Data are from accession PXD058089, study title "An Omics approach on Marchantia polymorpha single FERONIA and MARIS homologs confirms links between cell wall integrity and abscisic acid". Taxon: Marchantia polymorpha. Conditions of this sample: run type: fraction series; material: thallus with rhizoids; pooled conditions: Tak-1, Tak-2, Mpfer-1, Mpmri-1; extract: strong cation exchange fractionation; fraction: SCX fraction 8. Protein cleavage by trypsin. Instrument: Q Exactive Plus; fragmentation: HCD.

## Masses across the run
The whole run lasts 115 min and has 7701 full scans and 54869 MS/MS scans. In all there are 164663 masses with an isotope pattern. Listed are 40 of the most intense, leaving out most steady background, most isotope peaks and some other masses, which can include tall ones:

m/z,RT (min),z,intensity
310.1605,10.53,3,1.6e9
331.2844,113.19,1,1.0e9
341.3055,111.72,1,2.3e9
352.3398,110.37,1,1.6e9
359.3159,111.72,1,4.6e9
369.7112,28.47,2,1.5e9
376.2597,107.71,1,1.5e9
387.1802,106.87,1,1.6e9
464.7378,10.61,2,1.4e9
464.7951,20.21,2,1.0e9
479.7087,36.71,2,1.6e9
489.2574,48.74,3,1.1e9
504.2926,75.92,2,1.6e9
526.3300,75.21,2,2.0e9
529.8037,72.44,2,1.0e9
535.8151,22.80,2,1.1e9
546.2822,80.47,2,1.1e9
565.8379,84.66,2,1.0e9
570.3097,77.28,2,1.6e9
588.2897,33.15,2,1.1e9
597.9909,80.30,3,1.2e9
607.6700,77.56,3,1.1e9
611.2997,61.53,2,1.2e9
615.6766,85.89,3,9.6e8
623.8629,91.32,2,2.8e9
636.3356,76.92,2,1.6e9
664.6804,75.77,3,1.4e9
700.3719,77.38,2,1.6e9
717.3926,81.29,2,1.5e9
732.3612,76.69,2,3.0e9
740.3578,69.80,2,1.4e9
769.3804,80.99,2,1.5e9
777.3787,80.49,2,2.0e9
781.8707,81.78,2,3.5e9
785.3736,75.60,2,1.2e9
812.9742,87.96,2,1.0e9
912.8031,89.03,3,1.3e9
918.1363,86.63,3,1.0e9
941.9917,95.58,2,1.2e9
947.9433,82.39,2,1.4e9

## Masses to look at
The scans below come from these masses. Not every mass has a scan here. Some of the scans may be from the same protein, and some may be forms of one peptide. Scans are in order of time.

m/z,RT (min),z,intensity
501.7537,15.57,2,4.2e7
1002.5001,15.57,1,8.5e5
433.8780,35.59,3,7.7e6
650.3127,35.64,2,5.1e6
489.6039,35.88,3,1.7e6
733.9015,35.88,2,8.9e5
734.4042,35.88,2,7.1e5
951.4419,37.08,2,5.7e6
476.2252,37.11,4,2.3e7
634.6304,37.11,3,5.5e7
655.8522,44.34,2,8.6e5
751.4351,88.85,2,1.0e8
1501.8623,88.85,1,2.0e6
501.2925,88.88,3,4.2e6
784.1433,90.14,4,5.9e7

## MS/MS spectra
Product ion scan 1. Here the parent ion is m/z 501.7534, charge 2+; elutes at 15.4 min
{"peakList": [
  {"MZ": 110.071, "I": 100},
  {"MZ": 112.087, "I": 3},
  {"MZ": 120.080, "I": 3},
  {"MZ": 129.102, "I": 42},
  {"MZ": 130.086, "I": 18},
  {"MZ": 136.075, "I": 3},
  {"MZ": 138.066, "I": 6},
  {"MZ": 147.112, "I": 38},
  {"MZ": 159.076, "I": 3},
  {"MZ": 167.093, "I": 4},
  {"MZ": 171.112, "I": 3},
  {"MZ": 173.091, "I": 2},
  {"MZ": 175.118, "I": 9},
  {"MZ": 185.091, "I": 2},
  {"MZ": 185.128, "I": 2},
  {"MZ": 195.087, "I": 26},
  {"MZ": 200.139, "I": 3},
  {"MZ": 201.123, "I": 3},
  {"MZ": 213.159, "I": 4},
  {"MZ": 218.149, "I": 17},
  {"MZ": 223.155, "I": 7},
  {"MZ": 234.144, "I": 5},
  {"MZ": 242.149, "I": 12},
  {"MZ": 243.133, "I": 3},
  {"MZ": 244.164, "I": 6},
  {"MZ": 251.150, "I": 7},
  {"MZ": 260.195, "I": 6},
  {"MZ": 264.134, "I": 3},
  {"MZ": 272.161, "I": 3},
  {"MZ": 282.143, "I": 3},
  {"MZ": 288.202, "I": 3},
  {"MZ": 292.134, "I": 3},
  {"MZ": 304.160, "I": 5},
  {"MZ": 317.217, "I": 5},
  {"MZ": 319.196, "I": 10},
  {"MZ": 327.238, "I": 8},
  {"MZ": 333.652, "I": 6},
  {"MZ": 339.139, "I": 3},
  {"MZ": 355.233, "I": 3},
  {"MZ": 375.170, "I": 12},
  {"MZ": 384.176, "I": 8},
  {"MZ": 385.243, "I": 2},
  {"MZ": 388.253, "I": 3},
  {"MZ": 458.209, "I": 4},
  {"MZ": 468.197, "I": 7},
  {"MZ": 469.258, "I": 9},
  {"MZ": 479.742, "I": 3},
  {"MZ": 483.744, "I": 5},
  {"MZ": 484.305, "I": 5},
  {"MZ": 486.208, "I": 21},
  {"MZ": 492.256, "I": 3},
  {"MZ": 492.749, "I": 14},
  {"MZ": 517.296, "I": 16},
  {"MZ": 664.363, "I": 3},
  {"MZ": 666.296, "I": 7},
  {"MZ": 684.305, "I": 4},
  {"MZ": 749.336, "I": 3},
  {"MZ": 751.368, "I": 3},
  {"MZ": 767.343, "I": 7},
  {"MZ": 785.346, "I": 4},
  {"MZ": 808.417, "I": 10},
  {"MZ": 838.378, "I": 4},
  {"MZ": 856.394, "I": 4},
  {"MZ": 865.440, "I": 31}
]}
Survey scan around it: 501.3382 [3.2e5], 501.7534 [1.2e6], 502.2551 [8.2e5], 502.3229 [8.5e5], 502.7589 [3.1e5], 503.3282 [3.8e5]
Best candidate: HGGSFPTTAK - secure
Matched peaks: 147.112 -> y1, 218.149 -> y2, 319.196 -> y3, 517.296 -> y5, 664.363 -> y6, 808.417 -> y8, 865.440 -> y9, 195.087 -> b2, 339.139 -> b4, 486.208 -> b5, 292.134 -> b6^2, 684.305 -> b7, 856.394 -> b9, 129.102 -> y1-H2O, 130.086 -> y1-NH3, 200.139 -> y2-H2O, 201.123 -> y2-NH3, 468.197 -> b5-H2O, 666.296 -> b7-H2O, 333.652 -> b7-H2O^2, 767.343 -> b8-H2O, 384.176 -> b8-H2O^2, 838.378 -> b9-H2O, 167.093 -> a2, 458.209 -> a5, 492.749 -> precursor-H2O^2, 173.091 -> internal TA, 110.071 -> imm H, 120.080 -> imm F

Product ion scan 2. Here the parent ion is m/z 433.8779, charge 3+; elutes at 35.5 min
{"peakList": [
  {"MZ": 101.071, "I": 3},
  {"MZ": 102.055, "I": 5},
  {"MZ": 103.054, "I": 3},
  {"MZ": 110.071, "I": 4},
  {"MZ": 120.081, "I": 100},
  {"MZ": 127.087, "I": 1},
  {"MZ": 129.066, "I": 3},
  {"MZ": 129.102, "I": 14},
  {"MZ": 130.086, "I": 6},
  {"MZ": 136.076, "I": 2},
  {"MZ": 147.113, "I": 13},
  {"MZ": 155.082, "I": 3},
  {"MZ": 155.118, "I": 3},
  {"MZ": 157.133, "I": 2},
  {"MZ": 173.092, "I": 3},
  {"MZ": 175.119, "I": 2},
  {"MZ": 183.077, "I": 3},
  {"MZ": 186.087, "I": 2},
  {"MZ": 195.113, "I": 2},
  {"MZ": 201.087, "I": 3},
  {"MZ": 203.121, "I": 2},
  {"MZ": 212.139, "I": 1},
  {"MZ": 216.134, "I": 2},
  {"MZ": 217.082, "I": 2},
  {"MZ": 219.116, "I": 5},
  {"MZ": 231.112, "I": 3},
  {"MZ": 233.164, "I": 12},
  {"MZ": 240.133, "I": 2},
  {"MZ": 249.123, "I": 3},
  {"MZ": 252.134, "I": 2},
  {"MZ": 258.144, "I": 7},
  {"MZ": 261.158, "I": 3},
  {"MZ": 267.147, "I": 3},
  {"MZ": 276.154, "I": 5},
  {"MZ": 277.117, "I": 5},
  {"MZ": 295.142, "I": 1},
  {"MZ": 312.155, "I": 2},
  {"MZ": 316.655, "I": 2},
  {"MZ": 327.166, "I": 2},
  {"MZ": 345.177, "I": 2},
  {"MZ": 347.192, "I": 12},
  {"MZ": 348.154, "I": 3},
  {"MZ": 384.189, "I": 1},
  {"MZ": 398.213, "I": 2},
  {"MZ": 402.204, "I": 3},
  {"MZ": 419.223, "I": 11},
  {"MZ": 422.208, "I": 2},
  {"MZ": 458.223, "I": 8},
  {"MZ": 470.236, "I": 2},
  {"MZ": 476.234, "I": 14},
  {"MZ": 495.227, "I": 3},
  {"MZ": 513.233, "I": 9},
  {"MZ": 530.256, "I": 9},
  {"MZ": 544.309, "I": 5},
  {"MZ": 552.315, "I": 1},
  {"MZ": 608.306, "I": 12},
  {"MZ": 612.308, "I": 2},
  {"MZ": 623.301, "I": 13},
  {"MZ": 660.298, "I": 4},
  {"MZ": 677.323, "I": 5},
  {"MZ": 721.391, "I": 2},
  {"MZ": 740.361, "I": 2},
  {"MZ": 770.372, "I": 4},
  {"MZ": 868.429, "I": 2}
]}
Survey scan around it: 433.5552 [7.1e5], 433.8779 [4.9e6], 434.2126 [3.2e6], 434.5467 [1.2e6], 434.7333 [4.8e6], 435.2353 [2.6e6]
Best candidate: KSEGQFFEAEK - secure
Matched peaks: 147.113 -> y1, 276.154 -> y2, 347.192 -> y3, 476.234 -> y4, 623.301 -> y5, 312.155 -> y5^2, 770.372 -> y6, 216.134 -> b2, 345.177 -> b3, 173.092 -> b3^2, 530.256 -> b5, 677.323 -> b6, 129.102 -> y1-H2O, 130.086 -> y1-NH3, 258.144 -> y2-H2O, 458.223 -> y4-H2O, 327.166 -> b3-H2O, 384.189 -> b4-H2O, 513.233 -> b5-NH3, 660.298 -> b6-NH3, 183.077 -> internal EA-H2O, 186.087 -> internal GQ, 201.087 -> internal EA, 217.082 -> internal SE, 249.123 -> internal FE-CO, 267.147 -> internal FF-CO, 277.117 -> internal FE, 295.142 -> internal FF, 348.154 -> internal FEA, 495.227 -> internal FFEA, 101.071 -> imm Q, 102.055 -> imm E, 120.081 -> imm F

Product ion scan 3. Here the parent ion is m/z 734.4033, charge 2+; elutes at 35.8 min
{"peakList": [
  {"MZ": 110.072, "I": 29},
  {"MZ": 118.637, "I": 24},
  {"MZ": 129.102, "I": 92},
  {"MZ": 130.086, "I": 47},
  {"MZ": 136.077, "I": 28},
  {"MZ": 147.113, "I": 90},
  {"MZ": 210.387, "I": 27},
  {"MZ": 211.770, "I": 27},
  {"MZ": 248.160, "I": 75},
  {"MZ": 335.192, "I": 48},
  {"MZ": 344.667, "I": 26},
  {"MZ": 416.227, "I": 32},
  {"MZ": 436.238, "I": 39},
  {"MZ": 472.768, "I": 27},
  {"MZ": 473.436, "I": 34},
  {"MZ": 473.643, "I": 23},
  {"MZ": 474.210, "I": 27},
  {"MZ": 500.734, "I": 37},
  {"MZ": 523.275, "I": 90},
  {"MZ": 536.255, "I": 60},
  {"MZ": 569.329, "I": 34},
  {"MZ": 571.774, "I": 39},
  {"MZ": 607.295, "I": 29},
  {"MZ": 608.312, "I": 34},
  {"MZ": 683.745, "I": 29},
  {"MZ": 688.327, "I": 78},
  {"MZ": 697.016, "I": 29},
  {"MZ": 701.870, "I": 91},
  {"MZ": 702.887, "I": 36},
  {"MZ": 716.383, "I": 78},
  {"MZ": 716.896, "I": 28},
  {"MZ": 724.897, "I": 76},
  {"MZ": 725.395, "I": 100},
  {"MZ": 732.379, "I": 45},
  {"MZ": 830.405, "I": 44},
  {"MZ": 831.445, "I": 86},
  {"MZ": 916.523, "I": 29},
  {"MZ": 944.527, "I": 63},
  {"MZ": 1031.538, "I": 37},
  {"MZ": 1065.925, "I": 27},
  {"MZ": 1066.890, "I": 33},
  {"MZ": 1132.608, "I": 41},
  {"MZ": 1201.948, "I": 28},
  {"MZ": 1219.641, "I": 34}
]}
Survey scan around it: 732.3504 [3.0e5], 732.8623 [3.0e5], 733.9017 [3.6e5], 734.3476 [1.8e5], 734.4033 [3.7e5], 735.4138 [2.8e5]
Best candidate: RVNQAYVISTSTK picked at isotope +1 - secure
Matched peaks: 147.113 -> y1, 248.160 -> y2, 335.192 -> y3, 436.238 -> y4, 523.275 -> y5, 732.379 -> b6, 831.445 -> b7, 416.227 -> b7^2, 944.527 -> b8, 472.768 -> b8^2, 1132.608 -> b10, 1219.641 -> b11, 129.102 -> y1-H2O, 130.086 -> y1-NH3, 724.897 -> precursor-H2O^2, 136.077 -> imm Y, 725.395 -> precursor-H2O^2 M+1

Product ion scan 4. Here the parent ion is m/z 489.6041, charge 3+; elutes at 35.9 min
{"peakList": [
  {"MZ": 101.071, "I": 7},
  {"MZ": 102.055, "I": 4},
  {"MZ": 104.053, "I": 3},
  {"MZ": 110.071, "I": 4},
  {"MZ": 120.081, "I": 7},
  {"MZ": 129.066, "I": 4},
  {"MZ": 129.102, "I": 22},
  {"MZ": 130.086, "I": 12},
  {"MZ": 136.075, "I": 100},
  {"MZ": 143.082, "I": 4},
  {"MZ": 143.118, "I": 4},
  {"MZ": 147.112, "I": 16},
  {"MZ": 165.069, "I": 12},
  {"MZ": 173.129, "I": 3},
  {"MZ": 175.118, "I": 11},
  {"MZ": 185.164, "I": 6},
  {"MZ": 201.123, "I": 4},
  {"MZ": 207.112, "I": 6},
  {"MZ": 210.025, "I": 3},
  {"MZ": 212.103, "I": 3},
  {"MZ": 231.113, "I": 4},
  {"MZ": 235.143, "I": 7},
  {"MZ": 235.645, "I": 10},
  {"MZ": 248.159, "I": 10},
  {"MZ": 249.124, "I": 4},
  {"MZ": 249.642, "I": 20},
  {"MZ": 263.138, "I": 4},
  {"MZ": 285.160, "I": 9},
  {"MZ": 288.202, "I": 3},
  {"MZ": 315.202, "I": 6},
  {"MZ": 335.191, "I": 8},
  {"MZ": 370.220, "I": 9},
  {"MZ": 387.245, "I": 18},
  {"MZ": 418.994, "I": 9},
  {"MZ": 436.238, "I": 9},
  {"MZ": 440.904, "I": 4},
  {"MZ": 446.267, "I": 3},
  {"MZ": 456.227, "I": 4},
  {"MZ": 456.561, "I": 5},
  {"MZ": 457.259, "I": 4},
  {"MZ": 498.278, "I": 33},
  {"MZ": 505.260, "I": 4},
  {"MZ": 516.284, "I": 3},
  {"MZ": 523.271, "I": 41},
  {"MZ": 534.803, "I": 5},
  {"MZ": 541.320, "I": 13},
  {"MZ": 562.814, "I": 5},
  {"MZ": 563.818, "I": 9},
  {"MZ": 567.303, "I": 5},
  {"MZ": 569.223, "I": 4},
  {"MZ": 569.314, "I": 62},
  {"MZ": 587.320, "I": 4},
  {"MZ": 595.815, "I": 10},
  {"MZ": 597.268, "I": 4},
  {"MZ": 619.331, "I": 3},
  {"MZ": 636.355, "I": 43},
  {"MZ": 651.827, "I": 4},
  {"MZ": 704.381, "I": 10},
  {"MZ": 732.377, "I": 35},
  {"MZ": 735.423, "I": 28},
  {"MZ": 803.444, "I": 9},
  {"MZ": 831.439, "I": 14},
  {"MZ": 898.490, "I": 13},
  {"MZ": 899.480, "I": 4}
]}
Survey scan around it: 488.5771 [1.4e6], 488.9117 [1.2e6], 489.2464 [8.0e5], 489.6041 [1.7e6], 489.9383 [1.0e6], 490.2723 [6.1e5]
Best candidate: RVNQAYVISTSTK - secure
Matched peaks: 147.112 -> y1, 248.159 -> y2, 335.191 -> y3, 436.238 -> y4, 523.271 -> y5, 636.355 -> y6, 735.423 -> y7, 898.490 -> y8, 370.220 -> b3, 498.278 -> b4, 249.642 -> b4^2, 569.314 -> b5, 285.160 -> b5^2, 732.377 -> b6, 831.439 -> b7, 516.284 -> b9^2, 129.102 -> y1-H2O, 130.086 -> y1-NH3, 505.260 -> y5-H2O, 619.331 -> y6-NH3, 120.081 -> b2-NH3^2, 541.320 -> a5, 704.381 -> a6, 173.129 -> internal IS-CO, 201.123 -> internal IS, 235.143 -> internal YV-CO, 263.138 -> internal YV, 101.071 -> imm Q, 136.075 -> imm Y

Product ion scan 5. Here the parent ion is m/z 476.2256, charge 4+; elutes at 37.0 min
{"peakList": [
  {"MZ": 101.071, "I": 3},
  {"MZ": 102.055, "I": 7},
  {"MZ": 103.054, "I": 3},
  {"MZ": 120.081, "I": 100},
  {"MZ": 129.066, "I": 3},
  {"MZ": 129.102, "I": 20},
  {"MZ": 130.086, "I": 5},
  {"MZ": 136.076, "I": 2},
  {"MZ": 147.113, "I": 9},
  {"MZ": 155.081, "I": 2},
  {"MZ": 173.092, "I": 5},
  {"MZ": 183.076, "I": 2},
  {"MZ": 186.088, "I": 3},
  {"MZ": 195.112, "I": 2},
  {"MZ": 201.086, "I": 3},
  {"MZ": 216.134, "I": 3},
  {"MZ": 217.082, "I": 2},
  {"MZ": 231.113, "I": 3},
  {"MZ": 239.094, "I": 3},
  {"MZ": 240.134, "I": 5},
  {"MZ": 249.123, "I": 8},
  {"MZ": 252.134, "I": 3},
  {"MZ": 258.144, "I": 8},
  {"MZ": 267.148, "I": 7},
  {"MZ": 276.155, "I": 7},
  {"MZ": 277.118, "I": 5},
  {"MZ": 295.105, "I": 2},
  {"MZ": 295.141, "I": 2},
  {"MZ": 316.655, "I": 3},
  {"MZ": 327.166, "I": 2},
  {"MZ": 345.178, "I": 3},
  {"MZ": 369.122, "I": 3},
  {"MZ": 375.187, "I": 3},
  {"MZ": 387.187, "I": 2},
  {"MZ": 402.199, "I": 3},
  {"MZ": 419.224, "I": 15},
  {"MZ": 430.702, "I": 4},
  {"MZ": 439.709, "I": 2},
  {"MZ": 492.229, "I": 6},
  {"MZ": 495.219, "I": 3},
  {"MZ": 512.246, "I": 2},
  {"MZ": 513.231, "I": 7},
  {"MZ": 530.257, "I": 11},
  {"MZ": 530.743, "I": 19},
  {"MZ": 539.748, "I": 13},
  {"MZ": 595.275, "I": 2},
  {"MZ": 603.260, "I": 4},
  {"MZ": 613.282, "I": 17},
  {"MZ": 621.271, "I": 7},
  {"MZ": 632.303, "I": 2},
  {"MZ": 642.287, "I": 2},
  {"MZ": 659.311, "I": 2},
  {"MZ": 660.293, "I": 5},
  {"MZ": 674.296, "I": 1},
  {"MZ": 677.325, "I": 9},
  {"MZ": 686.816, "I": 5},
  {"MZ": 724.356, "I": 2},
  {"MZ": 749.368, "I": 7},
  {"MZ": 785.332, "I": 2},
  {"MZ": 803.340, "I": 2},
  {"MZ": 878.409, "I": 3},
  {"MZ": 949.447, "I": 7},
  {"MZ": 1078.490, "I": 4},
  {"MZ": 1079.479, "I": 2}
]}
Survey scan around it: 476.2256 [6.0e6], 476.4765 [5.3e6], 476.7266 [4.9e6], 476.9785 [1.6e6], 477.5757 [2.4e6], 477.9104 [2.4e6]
Against scan 2, the neutral mass is about 602.26 Da heavier. The peaks in common include scan 2's b2, b3, b3^2, b5, b6, y1 and y2. Moved by the same mass, divided by the ion's charge: that scan's y3 to 949.447 (y8 here), y4 to 1078.490 (y9 here), y5^2 to 613.282 (y10^2 here).
Best candidate: KSEGQFFEAEKESEEK - secure
Matched peaks: 147.113 -> y1, 276.155 -> y2, 492.229 -> y4, 621.271 -> y5, 749.368 -> y6, 375.187 -> y6^2, 878.409 -> y7, 439.709 -> y7^2, 949.447 -> y8, 1078.490 -> y9, 539.748 -> y9^2, 613.282 -> y10^2, 686.816 -> y11^2, 216.134 -> b2, 345.178 -> b3, 173.092 -> b3^2, 402.199 -> b4, 530.257 -> b5, 677.325 -> b6, 129.102 -> y1-H2O, 130.086 -> y1-NH3, 258.144 -> y2-H2O, 387.187 -> y3-H2O, 603.260 -> y5-H2O, 430.702 -> y7-H2O^2, 530.743 -> y9-H2O^2, 327.166 -> b3-H2O, 512.246 -> b5-H2O, 513.231 -> b5-NH3, 659.311 -> b6-H2O, 660.293 -> b6-NH3, 632.303 -> b11-H2O^2, 183.076 -> internal EA-H2O, 186.088 -> internal GQ, 201.086 -> internal EA, 217.082 -> internal SE, 249.123 -> internal FE-CO, 277.118 -> internal FE, 101.071 -> imm Q, 102.055 -> imm E, 120.081 -> imm F

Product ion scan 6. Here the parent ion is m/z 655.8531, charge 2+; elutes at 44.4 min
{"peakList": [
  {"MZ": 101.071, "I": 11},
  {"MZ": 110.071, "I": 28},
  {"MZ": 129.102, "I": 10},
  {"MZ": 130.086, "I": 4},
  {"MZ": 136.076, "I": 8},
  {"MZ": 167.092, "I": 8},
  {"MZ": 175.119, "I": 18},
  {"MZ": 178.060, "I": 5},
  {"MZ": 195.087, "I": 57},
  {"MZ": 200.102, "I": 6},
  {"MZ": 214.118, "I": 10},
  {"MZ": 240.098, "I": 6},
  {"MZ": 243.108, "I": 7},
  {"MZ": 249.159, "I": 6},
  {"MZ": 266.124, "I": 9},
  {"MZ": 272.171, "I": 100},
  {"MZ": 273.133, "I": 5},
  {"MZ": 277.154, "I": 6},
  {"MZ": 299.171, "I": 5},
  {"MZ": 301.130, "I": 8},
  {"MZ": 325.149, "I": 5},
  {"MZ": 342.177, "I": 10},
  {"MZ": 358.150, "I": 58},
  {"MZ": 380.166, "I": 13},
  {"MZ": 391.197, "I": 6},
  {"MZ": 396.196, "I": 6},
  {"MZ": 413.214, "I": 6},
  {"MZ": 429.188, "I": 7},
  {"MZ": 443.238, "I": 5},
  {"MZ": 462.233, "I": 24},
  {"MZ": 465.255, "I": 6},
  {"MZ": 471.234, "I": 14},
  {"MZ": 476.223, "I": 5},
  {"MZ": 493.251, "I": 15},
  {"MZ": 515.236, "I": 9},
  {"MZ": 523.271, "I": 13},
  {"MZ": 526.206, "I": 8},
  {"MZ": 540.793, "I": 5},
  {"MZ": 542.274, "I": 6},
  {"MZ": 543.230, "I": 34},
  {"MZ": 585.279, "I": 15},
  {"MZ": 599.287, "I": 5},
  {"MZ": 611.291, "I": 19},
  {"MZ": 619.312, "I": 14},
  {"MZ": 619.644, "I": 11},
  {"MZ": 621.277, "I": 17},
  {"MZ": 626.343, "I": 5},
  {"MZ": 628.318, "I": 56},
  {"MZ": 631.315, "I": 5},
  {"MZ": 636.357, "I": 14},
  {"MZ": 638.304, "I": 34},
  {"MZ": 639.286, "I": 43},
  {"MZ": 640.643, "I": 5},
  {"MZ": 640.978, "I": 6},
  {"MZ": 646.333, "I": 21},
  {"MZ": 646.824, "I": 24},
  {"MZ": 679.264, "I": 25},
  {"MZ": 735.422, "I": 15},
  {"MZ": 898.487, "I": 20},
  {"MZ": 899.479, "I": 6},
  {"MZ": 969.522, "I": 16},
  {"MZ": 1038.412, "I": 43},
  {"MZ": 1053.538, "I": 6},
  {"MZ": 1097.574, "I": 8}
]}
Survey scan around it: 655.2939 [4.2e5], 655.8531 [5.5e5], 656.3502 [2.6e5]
Compared with scan 4, the neutral mass is about 156.10 Da lighter. Recurring here: that scan's y5, y6, y7 and y8. Moved by the same mass: that scan's b3 to 214.118 (b2 here), b4 to 342.177 (b3 here), b5 to 413.214 (b4 here).
Best candidate: VNQAYVISTSTK - probable
Matched peaks: 523.271 -> y5, 636.357 -> y6, 735.422 -> y7, 898.487 -> y8, 969.522 -> y9, 1097.574 -> y10, 214.118 -> b2, 342.177 -> b3, 413.214 -> b4, 129.102 -> y1-H2O, 130.086 -> y1-NH3, 325.149 -> b3-NH3, 101.071 -> imm Q, 136.076 -> imm Y

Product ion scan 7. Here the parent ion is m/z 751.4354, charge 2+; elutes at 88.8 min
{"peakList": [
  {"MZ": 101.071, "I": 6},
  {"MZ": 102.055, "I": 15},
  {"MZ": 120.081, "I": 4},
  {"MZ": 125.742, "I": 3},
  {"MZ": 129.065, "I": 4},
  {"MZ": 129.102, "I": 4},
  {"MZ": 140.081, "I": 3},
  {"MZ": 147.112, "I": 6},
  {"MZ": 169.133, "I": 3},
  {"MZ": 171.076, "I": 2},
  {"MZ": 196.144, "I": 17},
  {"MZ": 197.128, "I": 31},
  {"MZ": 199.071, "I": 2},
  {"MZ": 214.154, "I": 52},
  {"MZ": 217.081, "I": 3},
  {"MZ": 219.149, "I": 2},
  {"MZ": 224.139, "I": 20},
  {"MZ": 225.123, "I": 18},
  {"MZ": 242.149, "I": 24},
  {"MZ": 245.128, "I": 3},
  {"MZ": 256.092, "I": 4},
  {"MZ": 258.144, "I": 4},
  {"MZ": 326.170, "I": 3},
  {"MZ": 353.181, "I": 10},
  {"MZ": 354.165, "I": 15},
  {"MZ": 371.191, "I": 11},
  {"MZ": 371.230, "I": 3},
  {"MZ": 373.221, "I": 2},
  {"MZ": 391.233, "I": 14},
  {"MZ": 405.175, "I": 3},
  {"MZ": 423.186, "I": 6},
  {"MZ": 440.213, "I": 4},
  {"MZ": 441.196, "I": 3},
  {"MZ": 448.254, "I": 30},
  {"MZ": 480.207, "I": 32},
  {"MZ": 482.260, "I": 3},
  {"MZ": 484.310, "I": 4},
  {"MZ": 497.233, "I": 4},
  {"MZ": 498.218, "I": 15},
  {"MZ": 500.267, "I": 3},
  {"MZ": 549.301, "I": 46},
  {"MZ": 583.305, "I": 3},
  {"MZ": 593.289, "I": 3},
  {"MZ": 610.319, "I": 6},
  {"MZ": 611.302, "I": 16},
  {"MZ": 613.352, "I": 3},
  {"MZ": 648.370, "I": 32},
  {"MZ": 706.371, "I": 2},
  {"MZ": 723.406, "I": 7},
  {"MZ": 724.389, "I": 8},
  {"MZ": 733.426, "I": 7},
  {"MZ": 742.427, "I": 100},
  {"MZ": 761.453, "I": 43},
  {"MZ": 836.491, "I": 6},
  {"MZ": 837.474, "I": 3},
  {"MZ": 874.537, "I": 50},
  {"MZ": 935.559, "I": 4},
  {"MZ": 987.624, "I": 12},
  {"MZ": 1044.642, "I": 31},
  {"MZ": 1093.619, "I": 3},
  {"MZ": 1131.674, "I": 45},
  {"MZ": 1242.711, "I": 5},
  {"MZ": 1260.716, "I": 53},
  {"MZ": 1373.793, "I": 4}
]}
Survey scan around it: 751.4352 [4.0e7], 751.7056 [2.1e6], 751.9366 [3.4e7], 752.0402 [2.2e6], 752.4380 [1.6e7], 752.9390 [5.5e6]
Best candidate: QLESGLLLVTGPFK - secure
Matched peaks: 147.112 -> y1, 391.233 -> y3, 448.254 -> y4, 549.301 -> y5, 648.370 -> y6, 761.453 -> y7, 874.537 -> y8, 987.624 -> y9, 1044.642 -> y10, 1131.674 -> y11, 1260.716 -> y12, 1373.793 -> y13, 242.149 -> b2, 371.191 -> b3, 129.102 -> y1-H2O, 373.221 -> y3-H2O, 1242.711 -> y12-H2O, 224.139 -> b2-H2O, 225.123 -> b2-NH3, 353.181 -> b3-H2O, 354.165 -> b3-NH3, 440.213 -> b4-H2O, 441.196 -> b4-NH3, 497.233 -> b5-H2O, 498.218 -> b5-NH3, 610.319 -> b6-H2O, 611.302 -> b6-NH3, 723.406 -> b7-H2O, 724.389 -> b7-NH3, 836.491 -> b8-H2O, 837.474 -> b8-NH3, 935.559 -> b9-H2O, 1093.619 -> b11-H2O, 101.071 -> a1, 214.154 -> a2, 742.427 -> precursor-H2O^2, 199.071 -> internal ES-H2O, 217.081 -> internal ES, 245.128 -> internal PF, 258.144 -> internal SGL, 371.230 -> internal SGLL, 102.055 -> imm E, 120.081 -> imm F

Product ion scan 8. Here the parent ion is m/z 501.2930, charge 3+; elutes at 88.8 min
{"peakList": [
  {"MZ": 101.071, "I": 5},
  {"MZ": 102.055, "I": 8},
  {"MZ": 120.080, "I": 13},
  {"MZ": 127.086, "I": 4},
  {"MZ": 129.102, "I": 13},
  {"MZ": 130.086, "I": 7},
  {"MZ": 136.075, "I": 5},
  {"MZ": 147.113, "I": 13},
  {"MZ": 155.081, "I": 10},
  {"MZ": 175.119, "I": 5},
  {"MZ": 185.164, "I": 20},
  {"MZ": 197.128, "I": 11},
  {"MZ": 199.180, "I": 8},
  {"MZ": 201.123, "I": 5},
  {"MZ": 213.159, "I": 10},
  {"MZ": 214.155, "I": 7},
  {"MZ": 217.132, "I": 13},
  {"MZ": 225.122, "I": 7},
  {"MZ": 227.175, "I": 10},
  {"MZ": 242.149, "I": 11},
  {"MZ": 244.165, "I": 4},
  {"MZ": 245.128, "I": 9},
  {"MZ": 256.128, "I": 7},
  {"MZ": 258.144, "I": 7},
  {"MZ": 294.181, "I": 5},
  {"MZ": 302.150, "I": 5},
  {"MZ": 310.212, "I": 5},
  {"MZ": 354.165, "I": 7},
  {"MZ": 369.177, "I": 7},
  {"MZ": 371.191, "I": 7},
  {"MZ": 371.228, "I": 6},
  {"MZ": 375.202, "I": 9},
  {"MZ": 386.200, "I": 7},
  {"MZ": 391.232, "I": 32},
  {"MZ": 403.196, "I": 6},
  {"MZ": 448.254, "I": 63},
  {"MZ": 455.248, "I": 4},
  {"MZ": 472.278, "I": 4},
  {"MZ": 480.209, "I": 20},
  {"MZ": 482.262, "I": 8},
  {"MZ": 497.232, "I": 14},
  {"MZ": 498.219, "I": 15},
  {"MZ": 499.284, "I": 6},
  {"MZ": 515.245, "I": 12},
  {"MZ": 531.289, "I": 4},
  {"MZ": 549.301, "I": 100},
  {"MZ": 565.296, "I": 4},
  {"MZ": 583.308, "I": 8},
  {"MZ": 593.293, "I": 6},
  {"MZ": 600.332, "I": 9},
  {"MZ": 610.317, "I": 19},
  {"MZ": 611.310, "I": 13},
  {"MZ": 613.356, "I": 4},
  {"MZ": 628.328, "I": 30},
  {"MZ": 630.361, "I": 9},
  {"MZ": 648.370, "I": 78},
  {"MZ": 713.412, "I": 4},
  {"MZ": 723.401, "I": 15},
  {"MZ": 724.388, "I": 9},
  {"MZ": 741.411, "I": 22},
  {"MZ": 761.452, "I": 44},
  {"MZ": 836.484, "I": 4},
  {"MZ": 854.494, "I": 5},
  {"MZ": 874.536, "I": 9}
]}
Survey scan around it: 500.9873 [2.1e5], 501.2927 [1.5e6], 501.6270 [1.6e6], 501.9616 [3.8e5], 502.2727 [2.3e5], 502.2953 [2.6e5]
The same neutral mass as scan 7, in a different charge state and at about the same time. Recurring here: that scan's b3, y1, y3, y4, y5, y6, y7 and y8.
Best candidate: QLESGLLLVTGPFK - secure
Matched peaks: 147.113 -> y1, 294.181 -> y2, 391.232 -> y3, 448.254 -> y4, 549.301 -> y5, 648.370 -> y6, 761.452 -> y7, 874.536 -> y8, 242.149 -> b2, 371.191 -> b3, 515.245 -> b5, 628.328 -> b6, 741.411 -> b7, 854.494 -> b8, 129.102 -> y1-H2O, 130.086 -> y1-NH3, 531.289 -> y5-H2O, 630.361 -> y6-H2O, 225.122 -> b2-NH3, 354.165 -> b3-NH3, 497.232 -> b5-H2O, 498.219 -> b5-NH3, 610.317 -> b6-H2O, 723.401 -> b7-H2O, 724.388 -> b7-NH3, 836.484 -> b8-H2O, 101.071 -> a1, 214.155 -> a2, 600.332 -> a6, 713.412 -> a7, 127.086 -> internal GP-CO, 155.081 -> internal GP, 185.164 -> internal LV-CO, 199.180 -> internal LL-CO, 201.123 -> internal VT, 213.159 -> internal LV, 217.132 -> internal PF-CO, 227.175 -> internal LL, 245.128 -> internal PF, 256.128 -> internal TGP, 258.144 -> internal SGL, 302.150 -> internal GPF, 371.228 -> internal SGLL, 403.196 -> internal TGPF, 102.055 -> imm E, 120.080 -> imm F

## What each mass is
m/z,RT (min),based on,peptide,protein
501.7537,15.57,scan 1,HGGSFPTTAK,Large ribosomal subunit protein uL6 N-terminal domain-containing protein (A0A176WI35)
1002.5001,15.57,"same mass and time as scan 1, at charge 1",HGGSFPTTAK,Large ribosomal subunit protein uL6 N-terminal domain-containing protein (A0A176WI35)
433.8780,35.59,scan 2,KSEGQFFEAEK,Large ribosomal subunit protein uL6 N-terminal domain-containing protein (A0A176WI35)
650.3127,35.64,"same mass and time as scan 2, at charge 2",KSEGQFFEAEK,Large ribosomal subunit protein uL6 N-terminal domain-containing protein (A0A176WI35)
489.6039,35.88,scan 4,RVNQAYVISTSTK,Large ribosomal subunit protein uL6 N-terminal domain-containing protein (A0A176WI35)
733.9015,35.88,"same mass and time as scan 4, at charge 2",RVNQAYVISTSTK,Large ribosomal subunit protein uL6 N-terminal domain-containing protein (A0A176WI35)
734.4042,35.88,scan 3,RVNQAYVISTSTK picked at isotope +1,Large ribosomal subunit protein uL6 N-terminal domain-containing protein (A0A176WI35)
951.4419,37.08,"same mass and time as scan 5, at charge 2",KSEGQFFEAEKESEEK,Large ribosomal subunit protein uL6 N-terminal domain-containing protein (A0A176WI35)
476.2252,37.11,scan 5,KSEGQFFEAEKESEEK,Large ribosomal subunit protein uL6 N-terminal domain-containing protein (A0A176WI35)
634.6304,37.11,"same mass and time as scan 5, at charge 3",KSEGQFFEAEKESEEK,Large ribosomal subunit protein uL6 N-terminal domain-containing protein (A0A176WI35)
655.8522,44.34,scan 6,VNQAYVISTSTK,Large ribosomal subunit protein uL6 N-terminal domain-containing protein (A0A176WI35)
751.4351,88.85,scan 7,QLESGLLLVTGPFK,Large ribosomal subunit protein uL6 N-terminal domain-containing protein (A0A176WI35)
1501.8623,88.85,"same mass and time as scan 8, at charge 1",QLESGLLLVTGPFK,Large ribosomal subunit protein uL6 N-terminal domain-containing protein (A0A176WI35)
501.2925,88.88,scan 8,QLESGLLLVTGPFK,Large ribosomal subunit protein uL6 N-terminal domain-containing protein (A0A176WI35)
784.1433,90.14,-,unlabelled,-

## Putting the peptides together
- Scans 1, 2, 3, 4, 5, 6, 7 and 8: 6 peptides of Large ribosomal subunit protein uL6 N-terminal domain-containing protein (AXG93_4421s1160, A0A176WI35). These scans cover residues 41-50, 112-125, 133-145 and 170-185 of its 233 residues.